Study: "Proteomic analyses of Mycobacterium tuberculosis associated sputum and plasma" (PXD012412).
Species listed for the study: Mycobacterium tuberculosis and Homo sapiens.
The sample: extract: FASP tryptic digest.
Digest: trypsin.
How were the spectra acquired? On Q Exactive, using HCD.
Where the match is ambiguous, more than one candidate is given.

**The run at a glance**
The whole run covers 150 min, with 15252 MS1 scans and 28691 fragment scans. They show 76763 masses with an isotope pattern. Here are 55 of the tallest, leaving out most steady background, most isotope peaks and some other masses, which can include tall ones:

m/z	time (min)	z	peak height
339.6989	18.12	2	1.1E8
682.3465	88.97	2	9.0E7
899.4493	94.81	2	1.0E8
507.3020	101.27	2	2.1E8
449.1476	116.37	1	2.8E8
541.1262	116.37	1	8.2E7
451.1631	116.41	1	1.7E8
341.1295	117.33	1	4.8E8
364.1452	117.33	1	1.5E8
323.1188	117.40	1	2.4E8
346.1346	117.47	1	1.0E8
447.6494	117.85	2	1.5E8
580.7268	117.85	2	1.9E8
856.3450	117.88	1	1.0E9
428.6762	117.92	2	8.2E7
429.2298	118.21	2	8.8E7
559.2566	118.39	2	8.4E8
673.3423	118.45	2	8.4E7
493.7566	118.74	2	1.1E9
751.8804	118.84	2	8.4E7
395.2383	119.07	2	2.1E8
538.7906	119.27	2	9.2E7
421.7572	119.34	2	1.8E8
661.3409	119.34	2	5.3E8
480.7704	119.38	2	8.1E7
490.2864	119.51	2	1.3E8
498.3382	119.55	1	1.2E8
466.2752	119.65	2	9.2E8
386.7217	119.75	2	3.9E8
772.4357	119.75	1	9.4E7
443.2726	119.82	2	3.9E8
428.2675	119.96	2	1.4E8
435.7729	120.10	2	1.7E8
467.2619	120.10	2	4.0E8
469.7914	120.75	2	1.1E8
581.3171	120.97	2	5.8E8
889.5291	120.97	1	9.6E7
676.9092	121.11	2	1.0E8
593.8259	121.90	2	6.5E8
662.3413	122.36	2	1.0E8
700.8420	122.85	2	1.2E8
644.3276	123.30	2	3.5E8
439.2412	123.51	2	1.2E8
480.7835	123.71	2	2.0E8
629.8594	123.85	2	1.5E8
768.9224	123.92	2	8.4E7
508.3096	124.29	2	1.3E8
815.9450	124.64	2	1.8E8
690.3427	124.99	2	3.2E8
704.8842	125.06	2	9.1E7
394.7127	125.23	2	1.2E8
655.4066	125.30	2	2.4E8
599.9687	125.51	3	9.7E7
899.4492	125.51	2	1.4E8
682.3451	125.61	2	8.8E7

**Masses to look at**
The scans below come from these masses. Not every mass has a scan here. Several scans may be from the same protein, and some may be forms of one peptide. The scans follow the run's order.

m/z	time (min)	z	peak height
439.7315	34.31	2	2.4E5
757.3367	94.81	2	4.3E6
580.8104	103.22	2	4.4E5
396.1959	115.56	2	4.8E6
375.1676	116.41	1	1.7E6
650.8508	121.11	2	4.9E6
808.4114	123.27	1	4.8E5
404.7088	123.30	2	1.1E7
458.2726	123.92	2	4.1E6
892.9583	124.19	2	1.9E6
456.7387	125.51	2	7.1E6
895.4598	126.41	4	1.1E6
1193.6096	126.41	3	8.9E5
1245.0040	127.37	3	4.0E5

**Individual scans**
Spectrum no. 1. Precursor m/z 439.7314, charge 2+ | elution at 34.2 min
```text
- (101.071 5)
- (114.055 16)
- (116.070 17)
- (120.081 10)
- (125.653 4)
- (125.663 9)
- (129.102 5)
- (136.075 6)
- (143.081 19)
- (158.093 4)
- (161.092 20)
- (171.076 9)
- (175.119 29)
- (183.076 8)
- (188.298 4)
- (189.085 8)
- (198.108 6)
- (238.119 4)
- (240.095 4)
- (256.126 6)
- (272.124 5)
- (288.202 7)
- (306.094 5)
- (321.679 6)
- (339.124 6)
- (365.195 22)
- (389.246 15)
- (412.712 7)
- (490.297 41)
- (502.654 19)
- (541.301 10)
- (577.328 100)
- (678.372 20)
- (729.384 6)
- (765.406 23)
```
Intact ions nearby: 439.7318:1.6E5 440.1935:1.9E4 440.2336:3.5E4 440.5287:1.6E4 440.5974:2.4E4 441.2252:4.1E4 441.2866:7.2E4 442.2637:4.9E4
Putative peptide: [Acetyl]-ASTSTTIR 99%
From: Keratin, type II cytoskeletal 6A (KRT6A, P02538) (or a close relative), a common contaminant
Annotated peaks:
```text
- (101.071 5) = unknown
- (114.055 16) = b1
- (116.070 17) = unknown
- (120.081 10) = unknown
- (125.653 4) = unknown
- (125.663 9) = unknown
- (129.102 5) = unknown
- (136.075 6) = unknown
- (143.081 19) = unknown
- (158.093 4) = y1-NH3
- (161.092 20) = int. ST-CO
- (171.076 9) = int. ST-H2O
- (175.119 29) = y1
- (183.076 8) = b2-H2O
- (188.298 4) = unknown
- (189.085 8) = int. ST
- (198.108 6) = unknown
- (238.119 4) = unknown
- (240.095 4) = unknown
- (256.126 6) = unknown
- (272.124 5) = unknown
- (288.202 7) = y2
- (306.094 5) = unknown
- (321.679 6) = unknown
- (339.124 6) = unknown
- (365.195 22) = unknown
- (389.246 15) = y3
- (412.712 7) = unknown
- (490.297 41) = y4
- (502.654 19) = unknown
- (541.301 10) = unknown
- (577.328 100) = y5
- (678.372 20) = y6
- (729.384 6) = unknown
- (765.406 23) = y7
```

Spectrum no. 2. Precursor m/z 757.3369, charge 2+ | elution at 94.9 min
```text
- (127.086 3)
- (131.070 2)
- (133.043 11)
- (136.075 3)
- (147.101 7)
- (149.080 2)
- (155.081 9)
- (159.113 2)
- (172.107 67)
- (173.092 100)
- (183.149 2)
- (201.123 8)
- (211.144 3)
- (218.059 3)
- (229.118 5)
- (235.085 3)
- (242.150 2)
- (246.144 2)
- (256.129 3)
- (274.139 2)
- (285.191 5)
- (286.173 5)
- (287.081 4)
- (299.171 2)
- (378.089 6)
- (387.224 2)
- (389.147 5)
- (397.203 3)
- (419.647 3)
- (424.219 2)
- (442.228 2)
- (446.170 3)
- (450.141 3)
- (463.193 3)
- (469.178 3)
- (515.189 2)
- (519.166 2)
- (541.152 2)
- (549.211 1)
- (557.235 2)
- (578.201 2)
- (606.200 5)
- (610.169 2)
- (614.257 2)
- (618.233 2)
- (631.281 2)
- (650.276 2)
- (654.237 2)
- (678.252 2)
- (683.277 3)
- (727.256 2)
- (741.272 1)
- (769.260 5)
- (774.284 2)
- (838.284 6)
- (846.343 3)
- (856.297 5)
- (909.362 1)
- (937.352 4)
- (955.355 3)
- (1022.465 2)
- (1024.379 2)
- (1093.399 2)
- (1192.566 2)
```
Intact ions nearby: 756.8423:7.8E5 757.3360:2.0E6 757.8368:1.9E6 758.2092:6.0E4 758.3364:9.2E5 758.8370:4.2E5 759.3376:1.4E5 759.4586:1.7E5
Putative peptide: DLC[Carbamidomethyl]GC[Carbamidomethyl]YSVSSVLPG 99%
From: Immunoglobulin alpha-2 heavy chain (P0DOX2) (or a close relative)
Annotated peaks:
```text
- (127.086 3) = unknown
- (131.070 2) = unknown
- (133.043 11) = Imm-C(cam)
- (136.075 3) = Imm-Y
- (147.101 7) = unknown
- (149.080 2) = unknown
- (155.081 9) = y2-H2O
- (159.113 2) = unknown
- (172.107 67) = unknown
- (173.092 100) = y2
- (183.149 2) = int. LP-CO
- (201.123 8) = a2
- (211.144 3) = int. LP
- (218.059 3) = int. C[Carbamidomethyl]G
- (229.118 5) = b2
- (235.085 3) = unknown
- (242.150 2) = unknown
- (246.144 2) = unknown
- (256.129 3) = int. SVS-H2O
- (274.139 2) = int. SVS
- (285.191 5) = unknown
- (286.173 5) = y3
- (287.081 4) = unknown
- (299.171 2) = unknown
- (378.089 6) = int. C[Carbamidomethyl]GC[Carbamidomethyl]
- (387.224 2) = int. SSVL
- (389.147 5) = b3
- (397.203 3) = unknown
- (419.647 3) = unknown
- (424.219 2) = unknown
- (442.228 2) = unknown
- (446.170 3) = b4
- (450.141 3) = unknown
- (463.193 3) = unknown
- (469.178 3) = unknown
- (515.189 2) = unknown
- (519.166 2) = unknown
- (541.152 2) = int. C[Carbamidomethyl]GC[Carbamidomethyl]Y
- (549.211 1) = unknown
- (557.235 2) = unknown
- (578.201 2) = a5
- (606.200 5) = b5
- (610.169 2) = unknown
- (614.257 2) = unknown
- (618.233 2) = unknown
- (631.281 2) = unknown
- (650.276 2) = unknown
- (654.237 2) = unknown
- (678.252 2) = unknown
- (683.277 3) = unknown
- (727.256 2) = unknown
- (741.272 1) = a6
- (769.260 5) = b6
- (774.284 2) = unknown
- (838.284 6) = b7-H2O
- (846.343 3) = unknown
- (856.297 5) = b7
- (909.362 1) = unknown
- (937.352 4) = b8-H2O
- (955.355 3) = b8
- (1022.465 2) = unknown
- (1024.379 2) = b9-H2O
- (1093.399 2) = unknown
- (1192.566 2) = unknown
```

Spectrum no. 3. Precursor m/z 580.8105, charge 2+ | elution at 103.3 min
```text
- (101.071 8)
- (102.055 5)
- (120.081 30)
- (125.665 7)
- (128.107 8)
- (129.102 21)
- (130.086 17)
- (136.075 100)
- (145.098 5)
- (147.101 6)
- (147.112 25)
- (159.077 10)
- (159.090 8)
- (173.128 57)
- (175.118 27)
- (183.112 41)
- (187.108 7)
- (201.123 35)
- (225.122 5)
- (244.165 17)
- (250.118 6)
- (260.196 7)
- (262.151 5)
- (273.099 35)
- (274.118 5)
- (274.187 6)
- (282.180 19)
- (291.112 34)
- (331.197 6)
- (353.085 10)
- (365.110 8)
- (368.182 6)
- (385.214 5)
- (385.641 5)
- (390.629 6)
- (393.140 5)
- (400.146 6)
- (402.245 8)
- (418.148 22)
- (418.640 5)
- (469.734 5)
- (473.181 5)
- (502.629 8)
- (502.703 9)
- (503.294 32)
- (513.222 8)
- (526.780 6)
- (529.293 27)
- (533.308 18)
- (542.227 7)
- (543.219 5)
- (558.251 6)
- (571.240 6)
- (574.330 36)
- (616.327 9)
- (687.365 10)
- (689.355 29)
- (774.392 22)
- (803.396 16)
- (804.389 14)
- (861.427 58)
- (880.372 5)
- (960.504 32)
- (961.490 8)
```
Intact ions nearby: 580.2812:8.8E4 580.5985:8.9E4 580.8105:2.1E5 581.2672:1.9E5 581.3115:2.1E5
Putative peptide: VTVSSASPTSPK 99%
From: Immunoglobulin alpha-2 heavy chain (P0DOX2)
Annotated peaks:
```text
- (101.071 8) = unknown
- (102.055 5) = unknown
- (120.081 30) = unknown
- (125.665 7) = unknown
- (128.107 8) = unknown
- (129.102 21) = y1-H2O
- (130.086 17) = y1-NH3
- (136.075 100) = unknown
- (145.098 5) = unknown
- (147.101 6) = unknown
- (147.112 25) = y1
- (159.077 10) = unknown
- (159.090 8) = unknown
- (173.128 57) = a2
- (175.118 27) = unknown
- (183.112 41) = b2-H2O
- (187.108 7) = unknown
- (201.123 35) = b2
- (225.122 5) = unknown
- (244.165 17) = y2
- (250.118 6) = unknown
- (260.196 7) = unknown
- (262.151 5) = unknown
- (273.099 35) = unknown
- (274.118 5) = unknown
- (274.187 6) = unknown
- (282.180 19) = b3-H2O
- (291.112 34) = unknown
- (331.197 6) = y3
- (353.085 10) = unknown
- (365.110 8) = unknown
- (368.182 6) = unknown
- (385.214 5) = unknown
- (385.641 5) = unknown
- (390.629 6) = unknown
- (393.140 5) = unknown
- (400.146 6) = unknown
- (402.245 8) = unknown
- (418.148 22) = unknown
- (418.640 5) = unknown
- (469.734 5) = unknown
- (473.181 5) = unknown
- (502.629 8) = unknown
- (502.703 9) = unknown
- (503.294 32) = unknown
- (513.222 8) = unknown
- (526.780 6) = unknown
- (529.293 27) = y5
- (533.308 18) = unknown
- (542.227 7) = unknown
- (543.219 5) = unknown
- (558.251 6) = unknown
- (571.240 6) = unknown
- (574.330 36) = unknown
- (616.327 9) = y6
- (687.365 10) = y7
- (689.355 29) = unknown
- (774.392 22) = y8
- (803.396 16) = unknown
- (804.389 14) = unknown
- (861.427 58) = y9
- (880.372 5) = unknown
- (960.504 32) = y10
- (961.490 8) = unknown
```

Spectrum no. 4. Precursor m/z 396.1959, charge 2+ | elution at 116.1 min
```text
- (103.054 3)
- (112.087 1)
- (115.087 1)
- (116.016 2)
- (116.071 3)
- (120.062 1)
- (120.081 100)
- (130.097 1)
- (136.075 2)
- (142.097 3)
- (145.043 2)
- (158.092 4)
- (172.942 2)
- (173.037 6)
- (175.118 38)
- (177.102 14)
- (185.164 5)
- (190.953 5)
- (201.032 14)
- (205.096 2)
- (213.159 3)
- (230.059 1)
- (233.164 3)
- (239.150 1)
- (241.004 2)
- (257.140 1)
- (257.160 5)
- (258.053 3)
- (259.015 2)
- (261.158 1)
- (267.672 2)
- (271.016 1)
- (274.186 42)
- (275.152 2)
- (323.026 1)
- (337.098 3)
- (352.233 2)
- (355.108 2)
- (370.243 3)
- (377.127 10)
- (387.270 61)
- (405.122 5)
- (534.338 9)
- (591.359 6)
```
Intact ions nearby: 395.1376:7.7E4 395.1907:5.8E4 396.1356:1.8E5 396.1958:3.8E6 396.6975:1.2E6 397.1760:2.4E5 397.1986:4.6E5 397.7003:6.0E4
Putative peptide: C[Pyro-carbamidomethyl]GGFLVR 75%
From: Cathepsin G (CTSG, P08311), if the peptide is right
Annotated peaks:
```text
- (103.054 3) = unknown
- (112.087 1) = Imm-R-NH3
- (115.087 1) = unknown
- (116.016 2) = a1
- (116.071 3) = unknown
- (120.062 1) = unknown
- (120.081 100) = Imm-F
- (130.097 1) = unknown
- (136.075 2) = unknown
- (142.097 3) = unknown
- (145.043 2) = unknown
- (158.092 4) = y1-NH3
- (172.942 2) = unknown
- (173.037 6) = a2
- (175.118 38) = y1
- (177.102 14) = int. GF-CO
- (185.164 5) = int. LV-CO
- (190.953 5) = unknown
- (201.032 14) = b2
- (205.096 2) = int. GF
- (213.159 3) = int. LV
- (230.059 1) = a3
- (233.164 3) = int. FL-CO
- (239.150 1) = unknown
- (241.004 2) = unknown
- (257.140 1) = unknown
- (257.160 5) = y2-NH3
- (258.053 3) = b3
- (259.015 2) = unknown
- (261.158 1) = int. FL
- (267.672 2) = y4++
- (271.016 1) = unknown
- (274.186 42) = y2
- (275.152 2) = unknown
- (323.026 1) = unknown
- (337.098 3) = unknown
- (352.233 2) = unknown
- (355.108 2) = unknown
- (370.243 3) = y3-NH3
- (377.127 10) = a4
- (387.270 61) = y3
- (405.122 5) = b4
- (534.338 9) = y4
- (591.359 6) = y5
```

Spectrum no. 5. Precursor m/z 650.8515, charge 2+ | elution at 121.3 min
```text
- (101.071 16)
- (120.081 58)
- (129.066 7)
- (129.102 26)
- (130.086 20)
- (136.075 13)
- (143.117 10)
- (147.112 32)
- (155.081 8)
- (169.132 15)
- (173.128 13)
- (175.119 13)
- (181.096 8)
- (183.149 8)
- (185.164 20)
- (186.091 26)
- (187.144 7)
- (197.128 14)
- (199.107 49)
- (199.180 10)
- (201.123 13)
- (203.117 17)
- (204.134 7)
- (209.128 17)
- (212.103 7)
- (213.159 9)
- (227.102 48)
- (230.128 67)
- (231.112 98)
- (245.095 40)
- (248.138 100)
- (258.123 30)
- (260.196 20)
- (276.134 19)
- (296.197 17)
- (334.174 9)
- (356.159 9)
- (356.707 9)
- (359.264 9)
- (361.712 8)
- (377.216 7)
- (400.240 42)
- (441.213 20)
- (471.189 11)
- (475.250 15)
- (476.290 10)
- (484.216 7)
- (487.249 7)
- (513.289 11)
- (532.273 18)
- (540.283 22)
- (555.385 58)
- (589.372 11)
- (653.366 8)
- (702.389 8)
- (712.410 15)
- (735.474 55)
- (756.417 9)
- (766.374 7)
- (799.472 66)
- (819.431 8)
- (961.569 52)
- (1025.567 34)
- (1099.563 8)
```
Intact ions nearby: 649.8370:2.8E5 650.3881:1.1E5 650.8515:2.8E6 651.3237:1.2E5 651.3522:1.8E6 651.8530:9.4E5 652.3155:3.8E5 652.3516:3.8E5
Putative peptide: QFPEPM[Oxidation]PVVLK 99%
From: BPI fold-containing family B member 2 (BPIFB2, Q8N4F0)
Annotated peaks:
```text
- (101.071 16) = a1
- (120.081 58) = Imm-F
- (129.066 7) = unknown
- (129.102 26) = y1-H2O
- (130.086 20) = y1-NH3
- (136.075 13) = unknown
- (143.117 10) = unknown
- (147.112 32) = y1
- (155.081 8) = unknown
- (169.132 15) = unknown
- (173.128 13) = unknown
- (175.119 13) = unknown
- (181.096 8) = unknown
- (183.149 8) = unknown
- (185.164 20) = unknown
- (186.091 26) = unknown
- (187.144 7) = unknown
- (197.128 14) = unknown
- (199.107 49) = unknown
- (199.180 10) = unknown
- (201.123 13) = unknown
- (203.117 17) = unknown
- (204.134 7) = unknown
- (209.128 17) = unknown
- (212.103 7) = unknown
- (213.159 9) = unknown
- (227.102 48) = unknown
- (230.128 67) = unknown
- (231.112 98) = unknown
- (245.095 40) = unknown
- (248.138 100) = a2
- (258.123 30) = b2-H2O
- (260.196 20) = y2
- (276.134 19) = b2
- (296.197 17) = int. PVV
- (334.174 9) = unknown
- (356.159 9) = b3-NH3
- (356.707 9) = unknown
- (359.264 9) = y3
- (361.712 8) = unknown
- (377.216 7) = unknown
- (400.240 42) = y7++
- (441.213 20) = int. PM[Oxidation]PV
- (471.189 11) = int. PEPM[Oxidation]
- (475.250 15) = unknown
- (476.290 10) = unknown
- (484.216 7) = b4-H2O
- (487.249 7) = unknown
- (513.289 11) = y9++
- (532.273 18) = unknown
- (540.283 22) = int. PM[Oxidation]PVV
- (555.385 58) = y5
- (589.372 11) = unknown
- (653.366 8) = int. PM[Oxidation]PVVL
- (702.389 8) = unknown
- (712.410 15) = unknown
- (735.474 55) = y7-CH4SO
- (756.417 9) = unknown
- (766.374 7) = unknown
- (799.472 66) = y7
- (819.431 8) = unknown
- (961.569 52) = y9-CH4SO
- (1025.567 34) = y9
- (1099.563 8) = unknown
```

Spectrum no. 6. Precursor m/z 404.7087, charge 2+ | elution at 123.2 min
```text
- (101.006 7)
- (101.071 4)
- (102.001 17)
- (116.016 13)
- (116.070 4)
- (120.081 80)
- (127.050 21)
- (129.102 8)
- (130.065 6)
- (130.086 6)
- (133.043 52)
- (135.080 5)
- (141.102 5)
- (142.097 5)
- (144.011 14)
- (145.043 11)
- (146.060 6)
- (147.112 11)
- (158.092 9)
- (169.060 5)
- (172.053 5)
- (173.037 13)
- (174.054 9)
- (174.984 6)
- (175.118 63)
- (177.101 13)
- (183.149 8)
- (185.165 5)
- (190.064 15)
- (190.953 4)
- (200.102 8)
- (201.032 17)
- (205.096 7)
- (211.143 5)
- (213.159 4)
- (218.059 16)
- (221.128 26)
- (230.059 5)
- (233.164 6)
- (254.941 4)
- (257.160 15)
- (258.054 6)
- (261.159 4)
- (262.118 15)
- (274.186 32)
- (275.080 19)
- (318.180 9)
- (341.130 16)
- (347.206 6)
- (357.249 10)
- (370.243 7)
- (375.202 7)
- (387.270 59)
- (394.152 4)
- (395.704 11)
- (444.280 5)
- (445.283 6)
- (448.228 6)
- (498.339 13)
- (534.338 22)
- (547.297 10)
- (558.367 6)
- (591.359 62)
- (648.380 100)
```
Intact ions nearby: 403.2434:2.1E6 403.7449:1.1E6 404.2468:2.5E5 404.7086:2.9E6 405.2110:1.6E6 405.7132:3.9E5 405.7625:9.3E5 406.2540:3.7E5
Putative peptide: C[Carbamidomethyl]GGFLVR 99%
From: Cathepsin G (CTSG, P08311)
Annotated peaks:
```text
- (101.006 7) = unknown
- (101.071 4) = unknown
- (102.001 17) = unknown
- (116.016 13) = unknown
- (116.070 4) = unknown
- (120.081 80) = Imm-F
- (127.050 21) = unknown
- (129.102 8) = unknown
- (130.065 6) = unknown
- (130.086 6) = unknown
- (133.043 52) = a1
- (135.080 5) = unknown
- (141.102 5) = unknown
- (142.097 5) = unknown
- (144.011 14) = unknown
- (145.043 11) = unknown
- (146.060 6) = unknown
- (147.112 11) = unknown
- (158.092 9) = y1-NH3
- (169.060 5) = unknown
- (172.053 5) = unknown
- (173.037 13) = unknown
- (174.054 9) = unknown
- (174.984 6) = unknown
- (175.118 63) = y1
- (177.101 13) = int. GF-CO
- (183.149 8) = unknown
- (185.165 5) = int. LV-CO
- (190.064 15) = a2
- (190.953 4) = unknown
- (200.102 8) = unknown
- (201.032 17) = unknown
- (205.096 7) = int. GF
- (211.143 5) = unknown
- (213.159 4) = int. LV
- (218.059 16) = b2
- (221.128 26) = unknown
- (230.059 5) = unknown
- (233.164 6) = int. FL-CO
- (254.941 4) = unknown
- (257.160 15) = y2-NH3
- (258.054 6) = unknown
- (261.159 4) = int. FL
- (262.118 15) = int. GGF
- (274.186 32) = y2
- (275.080 19) = b3
- (318.180 9) = int. GFL
- (341.130 16) = unknown
- (347.206 6) = unknown
- (357.249 10) = unknown
- (370.243 7) = y3-NH3
- (375.202 7) = int. GGFL
- (387.270 59) = y3
- (394.152 4) = unknown
- (395.704 11) = p-H2O++
- (444.280 5) = unknown
- (445.283 6) = unknown
- (448.228 6) = unknown
- (498.339 13) = unknown
- (534.338 22) = y4
- (547.297 10) = unknown
- (558.367 6) = unknown
- (591.359 62) = y5
- (648.380 100) = y6
```

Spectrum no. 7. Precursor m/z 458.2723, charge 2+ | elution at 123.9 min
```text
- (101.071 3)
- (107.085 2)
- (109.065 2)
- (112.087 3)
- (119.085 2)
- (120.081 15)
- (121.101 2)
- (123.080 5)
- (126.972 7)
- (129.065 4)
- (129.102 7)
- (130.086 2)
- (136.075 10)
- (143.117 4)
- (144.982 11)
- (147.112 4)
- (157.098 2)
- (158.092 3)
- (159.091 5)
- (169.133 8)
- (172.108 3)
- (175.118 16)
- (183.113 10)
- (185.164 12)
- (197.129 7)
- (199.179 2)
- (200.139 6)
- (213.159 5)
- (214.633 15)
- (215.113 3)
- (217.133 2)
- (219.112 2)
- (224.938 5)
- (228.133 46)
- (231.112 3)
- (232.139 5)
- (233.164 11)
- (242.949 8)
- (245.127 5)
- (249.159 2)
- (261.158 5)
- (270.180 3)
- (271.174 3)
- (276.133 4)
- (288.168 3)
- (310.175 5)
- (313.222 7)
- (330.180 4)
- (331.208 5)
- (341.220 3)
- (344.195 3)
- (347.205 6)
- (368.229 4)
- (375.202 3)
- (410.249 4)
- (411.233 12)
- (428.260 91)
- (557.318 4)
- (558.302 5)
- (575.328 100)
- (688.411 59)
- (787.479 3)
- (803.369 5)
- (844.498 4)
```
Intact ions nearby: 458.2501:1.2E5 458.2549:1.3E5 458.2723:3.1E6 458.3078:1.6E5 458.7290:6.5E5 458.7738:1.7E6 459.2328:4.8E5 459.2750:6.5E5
Putative peptide: AGVIFPVGR 99%
From: Core histone macro-H2A.1 (MACROH2A1, O75367) (or a close relative)
Annotated peaks:
```text
- (101.071 3) = a2
- (107.085 2) = unknown
- (109.065 2) = unknown
- (112.087 3) = Imm-R-NH3
- (119.085 2) = unknown
- (120.081 15) = Imm-F
- (121.101 2) = unknown
- (123.080 5) = unknown
- (126.972 7) = unknown
- (129.065 4) = b2
- (129.102 7) = int. GV-CO
- (130.086 2) = unknown
- (136.075 10) = unknown
- (143.117 4) = unknown
- (144.982 11) = unknown
- (147.112 4) = unknown
- (157.098 2) = int. GV
- (158.092 3) = y1-NH3
- (159.091 5) = unknown
- (169.133 8) = int. PV-CO
- (172.108 3) = unknown
- (175.118 16) = y1
- (183.113 10) = unknown
- (185.164 12) = int. VI-CO
- (197.129 7) = int. PV
- (199.179 2) = unknown
- (200.139 6) = a3
- (213.159 5) = int. VI
- (214.633 15) = y4++
- (215.113 3) = y2-NH3
- (217.133 2) = int. FP-CO
- (219.112 2) = unknown
- (224.938 5) = unknown
- (228.133 46) = b3
- (231.112 3) = unknown
- (232.139 5) = y2
- (233.164 11) = int. IF-CO
- (242.949 8) = unknown
- (245.127 5) = int. FP
- (249.159 2) = unknown
- (261.158 5) = int. IF
- (270.180 3) = int. GVI
- (271.174 3) = unknown
- (276.133 4) = unknown
- (288.168 3) = y5++
- (310.175 5) = unknown
- (313.222 7) = a4
- (330.180 4) = unknown
- (331.208 5) = y3
- (341.220 3) = b4
- (344.195 3) = int. FPV
- (347.205 6) = unknown
- (368.229 4) = unknown
- (375.202 3) = unknown
- (410.249 4) = y4-H2O
- (411.233 12) = y4-NH3
- (428.260 91) = y4
- (557.318 4) = unknown
- (558.302 5) = y5-NH3
- (575.328 100) = y5
- (688.411 59) = y6
- (787.479 3) = y7
- (803.369 5) = unknown
- (844.498 4) = y8
```

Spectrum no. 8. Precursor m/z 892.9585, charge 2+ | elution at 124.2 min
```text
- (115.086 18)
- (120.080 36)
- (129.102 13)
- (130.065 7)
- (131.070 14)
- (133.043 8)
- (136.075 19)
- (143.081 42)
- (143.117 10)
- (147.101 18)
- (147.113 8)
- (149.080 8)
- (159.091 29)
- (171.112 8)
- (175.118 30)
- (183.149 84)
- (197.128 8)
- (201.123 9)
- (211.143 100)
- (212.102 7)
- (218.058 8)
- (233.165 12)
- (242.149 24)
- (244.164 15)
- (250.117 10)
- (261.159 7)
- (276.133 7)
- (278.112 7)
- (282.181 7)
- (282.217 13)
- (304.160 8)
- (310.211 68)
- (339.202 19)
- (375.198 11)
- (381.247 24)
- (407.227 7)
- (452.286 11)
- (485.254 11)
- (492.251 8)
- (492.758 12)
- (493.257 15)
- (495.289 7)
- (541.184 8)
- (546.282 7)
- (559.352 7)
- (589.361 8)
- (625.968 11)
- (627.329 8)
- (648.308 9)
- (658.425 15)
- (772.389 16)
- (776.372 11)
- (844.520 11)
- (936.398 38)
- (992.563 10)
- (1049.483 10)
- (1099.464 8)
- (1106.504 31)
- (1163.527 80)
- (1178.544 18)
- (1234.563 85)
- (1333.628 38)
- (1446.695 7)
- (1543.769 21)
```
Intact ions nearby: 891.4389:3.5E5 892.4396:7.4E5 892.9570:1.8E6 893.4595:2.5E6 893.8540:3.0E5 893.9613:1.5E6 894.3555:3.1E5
Putative peptide: [Carbamyl]-VVPLVAGGIC[Carbamidomethyl]QC[Carbamidomethyl]LAER 85%
From: Pulmonary surfactant-associated protein B (SFTPB, P07988)
Annotated peaks:
```text
- (115.086 18) = a1
- (120.080 36) = unknown
- (129.102 13) = unknown
- (130.065 7) = unknown
- (131.070 14) = unknown
- (133.043 8) = Imm-C(cam)
- (136.075 19) = unknown
- (143.081 42) = b1
- (143.117 10) = int. VA-CO
- (147.101 18) = unknown
- (147.113 8) = unknown
- (149.080 8) = unknown
- (159.091 29) = unknown
- (171.112 8) = int. VA
- (175.118 30) = y1
- (183.149 84) = int. PL-CO
- (197.128 8) = int. VP
- (201.123 9) = unknown
- (211.143 100) = int. PL
- (212.102 7) = unknown
- (218.058 8) = unknown
- (233.165 12) = unknown
- (242.149 24) = b2
- (244.164 15) = unknown
- (250.117 10) = unknown
- (261.159 7) = unknown
- (276.133 7) = unknown
- (278.112 7) = unknown
- (282.181 7) = unknown
- (282.217 13) = unknown
- (304.160 8) = y2
- (310.211 68) = int. VPL
- (339.202 19) = b3
- (375.198 11) = y3
- (381.247 24) = int. PLVA
- (407.227 7) = unknown
- (452.286 11) = b4
- (485.254 11) = unknown
- (492.251 8) = unknown
- (492.758 12) = unknown
- (493.257 15) = unknown
- (495.289 7) = int. PLVAGG
- (541.184 8) = unknown
- (546.282 7) = unknown
- (559.352 7) = unknown
- (589.361 8) = unknown
- (625.968 11) = unknown
- (627.329 8) = unknown
- (648.308 9) = y5
- (658.425 15) = unknown
- (772.389 16) = y14++
- (776.372 11) = y6
- (844.520 11) = unknown
- (936.398 38) = y7
- (992.563 10) = unknown
- (1049.483 10) = y8
- (1099.464 8) = unknown
- (1106.504 31) = y9
- (1163.527 80) = y10
- (1178.544 18) = unknown
- (1234.563 85) = y11
- (1333.628 38) = y12
- (1446.695 7) = unknown
- (1543.769 21) = y14
```

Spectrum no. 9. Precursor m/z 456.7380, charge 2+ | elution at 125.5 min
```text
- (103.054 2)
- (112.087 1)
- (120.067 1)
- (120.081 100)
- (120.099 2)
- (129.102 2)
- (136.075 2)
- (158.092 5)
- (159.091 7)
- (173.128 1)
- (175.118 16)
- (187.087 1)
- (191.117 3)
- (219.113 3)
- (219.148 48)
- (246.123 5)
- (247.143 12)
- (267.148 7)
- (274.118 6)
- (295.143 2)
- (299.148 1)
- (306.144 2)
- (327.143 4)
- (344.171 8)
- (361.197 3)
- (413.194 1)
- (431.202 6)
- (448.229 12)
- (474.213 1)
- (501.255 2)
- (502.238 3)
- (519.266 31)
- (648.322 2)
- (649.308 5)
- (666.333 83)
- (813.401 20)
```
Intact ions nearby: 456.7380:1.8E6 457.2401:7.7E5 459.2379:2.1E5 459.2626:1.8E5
Putative peptide: VFFASWR 99%
From: Myeloperoxidase (MPO, P05164)
Annotated peaks:
```text
- (103.054 2) = unknown
- (112.087 1) = Imm-R-NH3
- (120.067 1) = unknown
- (120.081 100) = Imm-F
- (120.099 2) = unknown
- (129.102 2) = unknown
- (136.075 2) = unknown
- (158.092 5) = y1-NH3
- (159.091 7) = Imm-W
- (173.128 1) = unknown
- (175.118 16) = y1
- (187.087 1) = unknown
- (191.117 3) = int. FA-CO
- (219.113 3) = int. FA
- (219.148 48) = a2
- (246.123 5) = int. SW-CO
- (247.143 12) = b2
- (267.148 7) = int. FF-CO
- (274.118 6) = int. SW
- (295.143 2) = int. FF
- (299.148 1) = unknown
- (306.144 2) = int. FAS
- (327.143 4) = unknown
- (344.171 8) = y2-NH3
- (361.197 3) = y2
- (413.194 1) = unknown
- (431.202 6) = y3-NH3
- (448.229 12) = y3
- (474.213 1) = unknown
- (501.255 2) = y4-H2O
- (502.238 3) = y4-NH3
- (519.266 31) = y4
- (648.322 2) = y5-H2O
- (649.308 5) = y5-NH3
- (666.333 83) = y5
- (813.401 20) = y6
```

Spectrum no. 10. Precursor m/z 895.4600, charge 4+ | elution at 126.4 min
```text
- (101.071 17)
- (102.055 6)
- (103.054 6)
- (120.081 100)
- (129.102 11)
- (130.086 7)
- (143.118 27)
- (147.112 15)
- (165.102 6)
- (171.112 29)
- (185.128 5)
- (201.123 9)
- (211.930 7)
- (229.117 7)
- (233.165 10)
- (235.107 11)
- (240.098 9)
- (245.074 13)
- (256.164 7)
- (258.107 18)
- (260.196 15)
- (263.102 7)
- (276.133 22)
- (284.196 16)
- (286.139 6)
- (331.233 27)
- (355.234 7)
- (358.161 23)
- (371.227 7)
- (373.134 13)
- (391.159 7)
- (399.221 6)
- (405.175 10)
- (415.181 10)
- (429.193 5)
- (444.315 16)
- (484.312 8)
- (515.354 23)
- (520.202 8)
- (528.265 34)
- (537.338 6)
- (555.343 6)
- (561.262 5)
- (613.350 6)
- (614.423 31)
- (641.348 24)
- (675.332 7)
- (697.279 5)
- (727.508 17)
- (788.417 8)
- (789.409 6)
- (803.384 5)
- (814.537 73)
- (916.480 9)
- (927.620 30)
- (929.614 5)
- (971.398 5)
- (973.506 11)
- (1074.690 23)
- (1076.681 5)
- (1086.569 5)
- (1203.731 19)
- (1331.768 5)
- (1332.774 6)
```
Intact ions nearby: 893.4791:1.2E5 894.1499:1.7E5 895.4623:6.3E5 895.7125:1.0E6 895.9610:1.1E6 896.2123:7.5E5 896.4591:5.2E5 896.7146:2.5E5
Putative peptide: AVIDEIFQGLDANQDEQVDFQEFISLVAIALK 99%
From: Protein S100-A12 (S100A12, P80511)
Annotated peaks:
```text
- (101.071 17) = Imm-Q
- (102.055 6) = Imm-E
- (103.054 6) = unknown
- (120.081 100) = Imm-F
- (129.102 11) = y1-H2O
- (130.086 7) = y1-NH3
- (143.118 27) = a2
- (147.112 15) = y1
- (165.102 6) = unknown
- (171.112 29) = b2
- (185.128 5) = int. AI
- (201.123 9) = int. IS
- (211.930 7) = unknown
- (229.117 7) = int. ID
- (233.165 10) = unknown
- (235.107 11) = int. DF-CO
- (240.098 9) = int. EQ-H2O
- (245.074 13) = int. DE
- (256.164 7) = int. AIA
- (258.107 18) = int. EQ
- (260.196 15) = y2
- (263.102 7) = int. DF
- (276.133 22) = int. FQ
- (284.196 16) = b3
- (286.139 6) = int. GLD
- (331.233 27) = y3
- (355.234 7) = int. VAIA
- (358.161 23) = int. IDE
- (371.227 7) = a4
- (373.134 13) = int. QDE
- (391.159 7) = int. DFQ
- (399.221 6) = b4
- (405.175 10) = int. FQE
- (415.181 10) = unknown
- (429.193 5) = unknown
- (444.315 16) = y4
- (484.312 8) = unknown
- (515.354 23) = y5
- (520.202 8) = int. DFQE
- (528.265 34) = b5
- (537.338 6) = unknown
- (555.343 6) = unknown
- (561.262 5) = unknown
- (613.350 6) = a6
- (614.423 31) = y6
- (641.348 24) = b6
- (675.332 7) = unknown
- (697.279 5) = unknown
- (727.508 17) = y7
- (788.417 8) = b7
- (789.409 6) = unknown
- (803.384 5) = unknown
- (814.537 73) = y8
- (916.480 9) = b8
- (927.620 30) = y9
- (929.614 5) = unknown
- (971.398 5) = unknown
- (973.506 11) = unknown
- (1074.690 23) = y10
- (1076.681 5) = unknown
- (1086.569 5) = b10
- (1203.731 19) = y11
- (1331.768 5) = unknown
- (1332.774 6) = unknown
```

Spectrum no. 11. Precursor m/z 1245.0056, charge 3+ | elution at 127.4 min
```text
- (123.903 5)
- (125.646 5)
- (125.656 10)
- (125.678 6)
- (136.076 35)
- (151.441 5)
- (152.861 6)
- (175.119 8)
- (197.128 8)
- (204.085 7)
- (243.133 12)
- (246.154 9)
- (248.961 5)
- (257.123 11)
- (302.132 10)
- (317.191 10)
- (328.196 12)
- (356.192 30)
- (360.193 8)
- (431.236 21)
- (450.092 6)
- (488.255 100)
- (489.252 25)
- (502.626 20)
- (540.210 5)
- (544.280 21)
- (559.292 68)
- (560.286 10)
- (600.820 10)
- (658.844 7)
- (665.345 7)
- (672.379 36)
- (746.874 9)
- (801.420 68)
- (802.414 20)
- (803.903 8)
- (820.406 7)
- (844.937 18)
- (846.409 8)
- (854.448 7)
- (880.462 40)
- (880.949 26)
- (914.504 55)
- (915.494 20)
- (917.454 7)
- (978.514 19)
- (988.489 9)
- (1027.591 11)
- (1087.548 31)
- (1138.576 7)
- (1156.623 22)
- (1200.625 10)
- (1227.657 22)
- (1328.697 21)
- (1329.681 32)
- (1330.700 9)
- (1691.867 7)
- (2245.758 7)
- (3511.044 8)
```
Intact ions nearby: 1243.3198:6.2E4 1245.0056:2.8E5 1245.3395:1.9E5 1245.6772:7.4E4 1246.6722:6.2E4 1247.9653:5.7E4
Putative peptide: GHPKYRIGVGAPVYM[Oxidation]AAVLEYLTAEILELAGNAAR as its M+3 isotope 90%
From: Core histone macro-H2A.1 (MACROH2A1, O75367)
Annotated peaks:
```text
- (123.903 5) = unknown
- (125.646 5) = unknown
- (125.656 10) = unknown
- (125.678 6) = unknown
- (136.076 35) = Imm-Y
- (151.441 5) = unknown
- (152.861 6) = unknown
- (175.119 8) = y1
- (197.128 8) = int. PV
- (204.085 7) = unknown
- (243.133 12) = int. LE
- (246.154 9) = y2
- (248.961 5) = unknown
- (257.123 11) = int. NAA
- (302.132 10) = int. TAE
- (317.191 10) = y3
- (328.196 12) = unknown
- (356.192 30) = int. LAGN
- (360.193 8) = int. PVY
- (431.236 21) = y4
- (450.092 6) = unknown
- (488.255 100) = y5
- (489.252 25) = unknown
- (502.626 20) = unknown
- (540.210 5) = unknown
- (544.280 21) = unknown
- (559.292 68) = y6
- (560.286 10) = unknown
- (600.820 10) = unknown
- (658.844 7) = unknown
- (665.345 7) = unknown
- (672.379 36) = y7
- (746.874 9) = unknown
- (801.420 68) = y8
- (802.414 20) = unknown
- (803.903 8) = unknown
- (820.406 7) = unknown
- (844.937 18) = unknown
- (846.409 8) = unknown
- (854.448 7) = unknown
- (880.462 40) = unknown
- (880.949 26) = unknown
- (914.504 55) = y9
- (915.494 20) = y17-NH3++
- (917.454 7) = unknown
- (978.514 19) = unknown
- (988.489 9) = unknown
- (1027.591 11) = y10
- (1087.548 31) = unknown
- (1138.576 7) = unknown
- (1156.623 22) = y11
- (1200.625 10) = unknown
- (1227.657 22) = y12
- (1328.697 21) = y13
- (1329.681 32) = unknown
- (1330.700 9) = unknown
- (1691.867 7) = unknown
- (2245.758 7) = unknown
- (3511.044 8) = unknown
```

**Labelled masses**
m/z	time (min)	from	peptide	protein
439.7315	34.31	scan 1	[Acetyl]-ASTSTTIR	KRT6A (or a close relative), a contaminant
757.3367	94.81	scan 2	DLC[Carbamidomethyl]GC[Carbamidomethyl]YSVSSVLPG	Immunoglobulin alpha-2 heavy chain (P0DOX2) (or a close relative)
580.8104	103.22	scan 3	VTVSSASPTSPK	Immunoglobulin alpha-2 heavy chain (P0DOX2)
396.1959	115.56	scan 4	C[Pyro-carbamidomethyl]GGFLVR (uncertain)	CTSG, if the peptide is right
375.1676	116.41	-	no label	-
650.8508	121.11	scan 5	QFPEPM[Oxidation]PVVLK	BPIFB2
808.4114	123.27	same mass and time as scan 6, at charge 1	C[Carbamidomethyl]GGFLVR	CTSG
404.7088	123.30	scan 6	C[Carbamidomethyl]GGFLVR	CTSG
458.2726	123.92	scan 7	AGVIFPVGR	MACROH2A1 (or a close relative)
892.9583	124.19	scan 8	[Carbamyl]-VVPLVAGGIC[Carbamidomethyl]QC[Carbamidomethyl]LAER	SFTPB
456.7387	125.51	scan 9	VFFASWR	MPO
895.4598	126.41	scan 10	AVIDEIFQGLDANQDEQVDFQEFISLVAIALK	S100A12
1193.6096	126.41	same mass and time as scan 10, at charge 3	AVIDEIFQGLDANQDEQVDFQEFISLVAIALK	S100A12
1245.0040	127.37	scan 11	GHPKYRIGVGAPVYM[Oxidation]AAVLEYLTAEILELAGNAAR as its M+3 isotope	MACROH2A1

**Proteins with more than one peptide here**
- Scans 2 and 3: 2 peptides of Immunoglobulin alpha-2 heavy chain (P0DOX2). These scans cover residues 111-122 and 280-293 of its 455 residues. 1 of the peptides could also come from a close relative.
- Scans 7 and 11: 2 peptides of Core histone macro-H2A.1 (MACROH2A1, O75367). These scans cover residues 19-27 and 35-69 of its 369 residues. 1 of the peptides could also come from a close relative.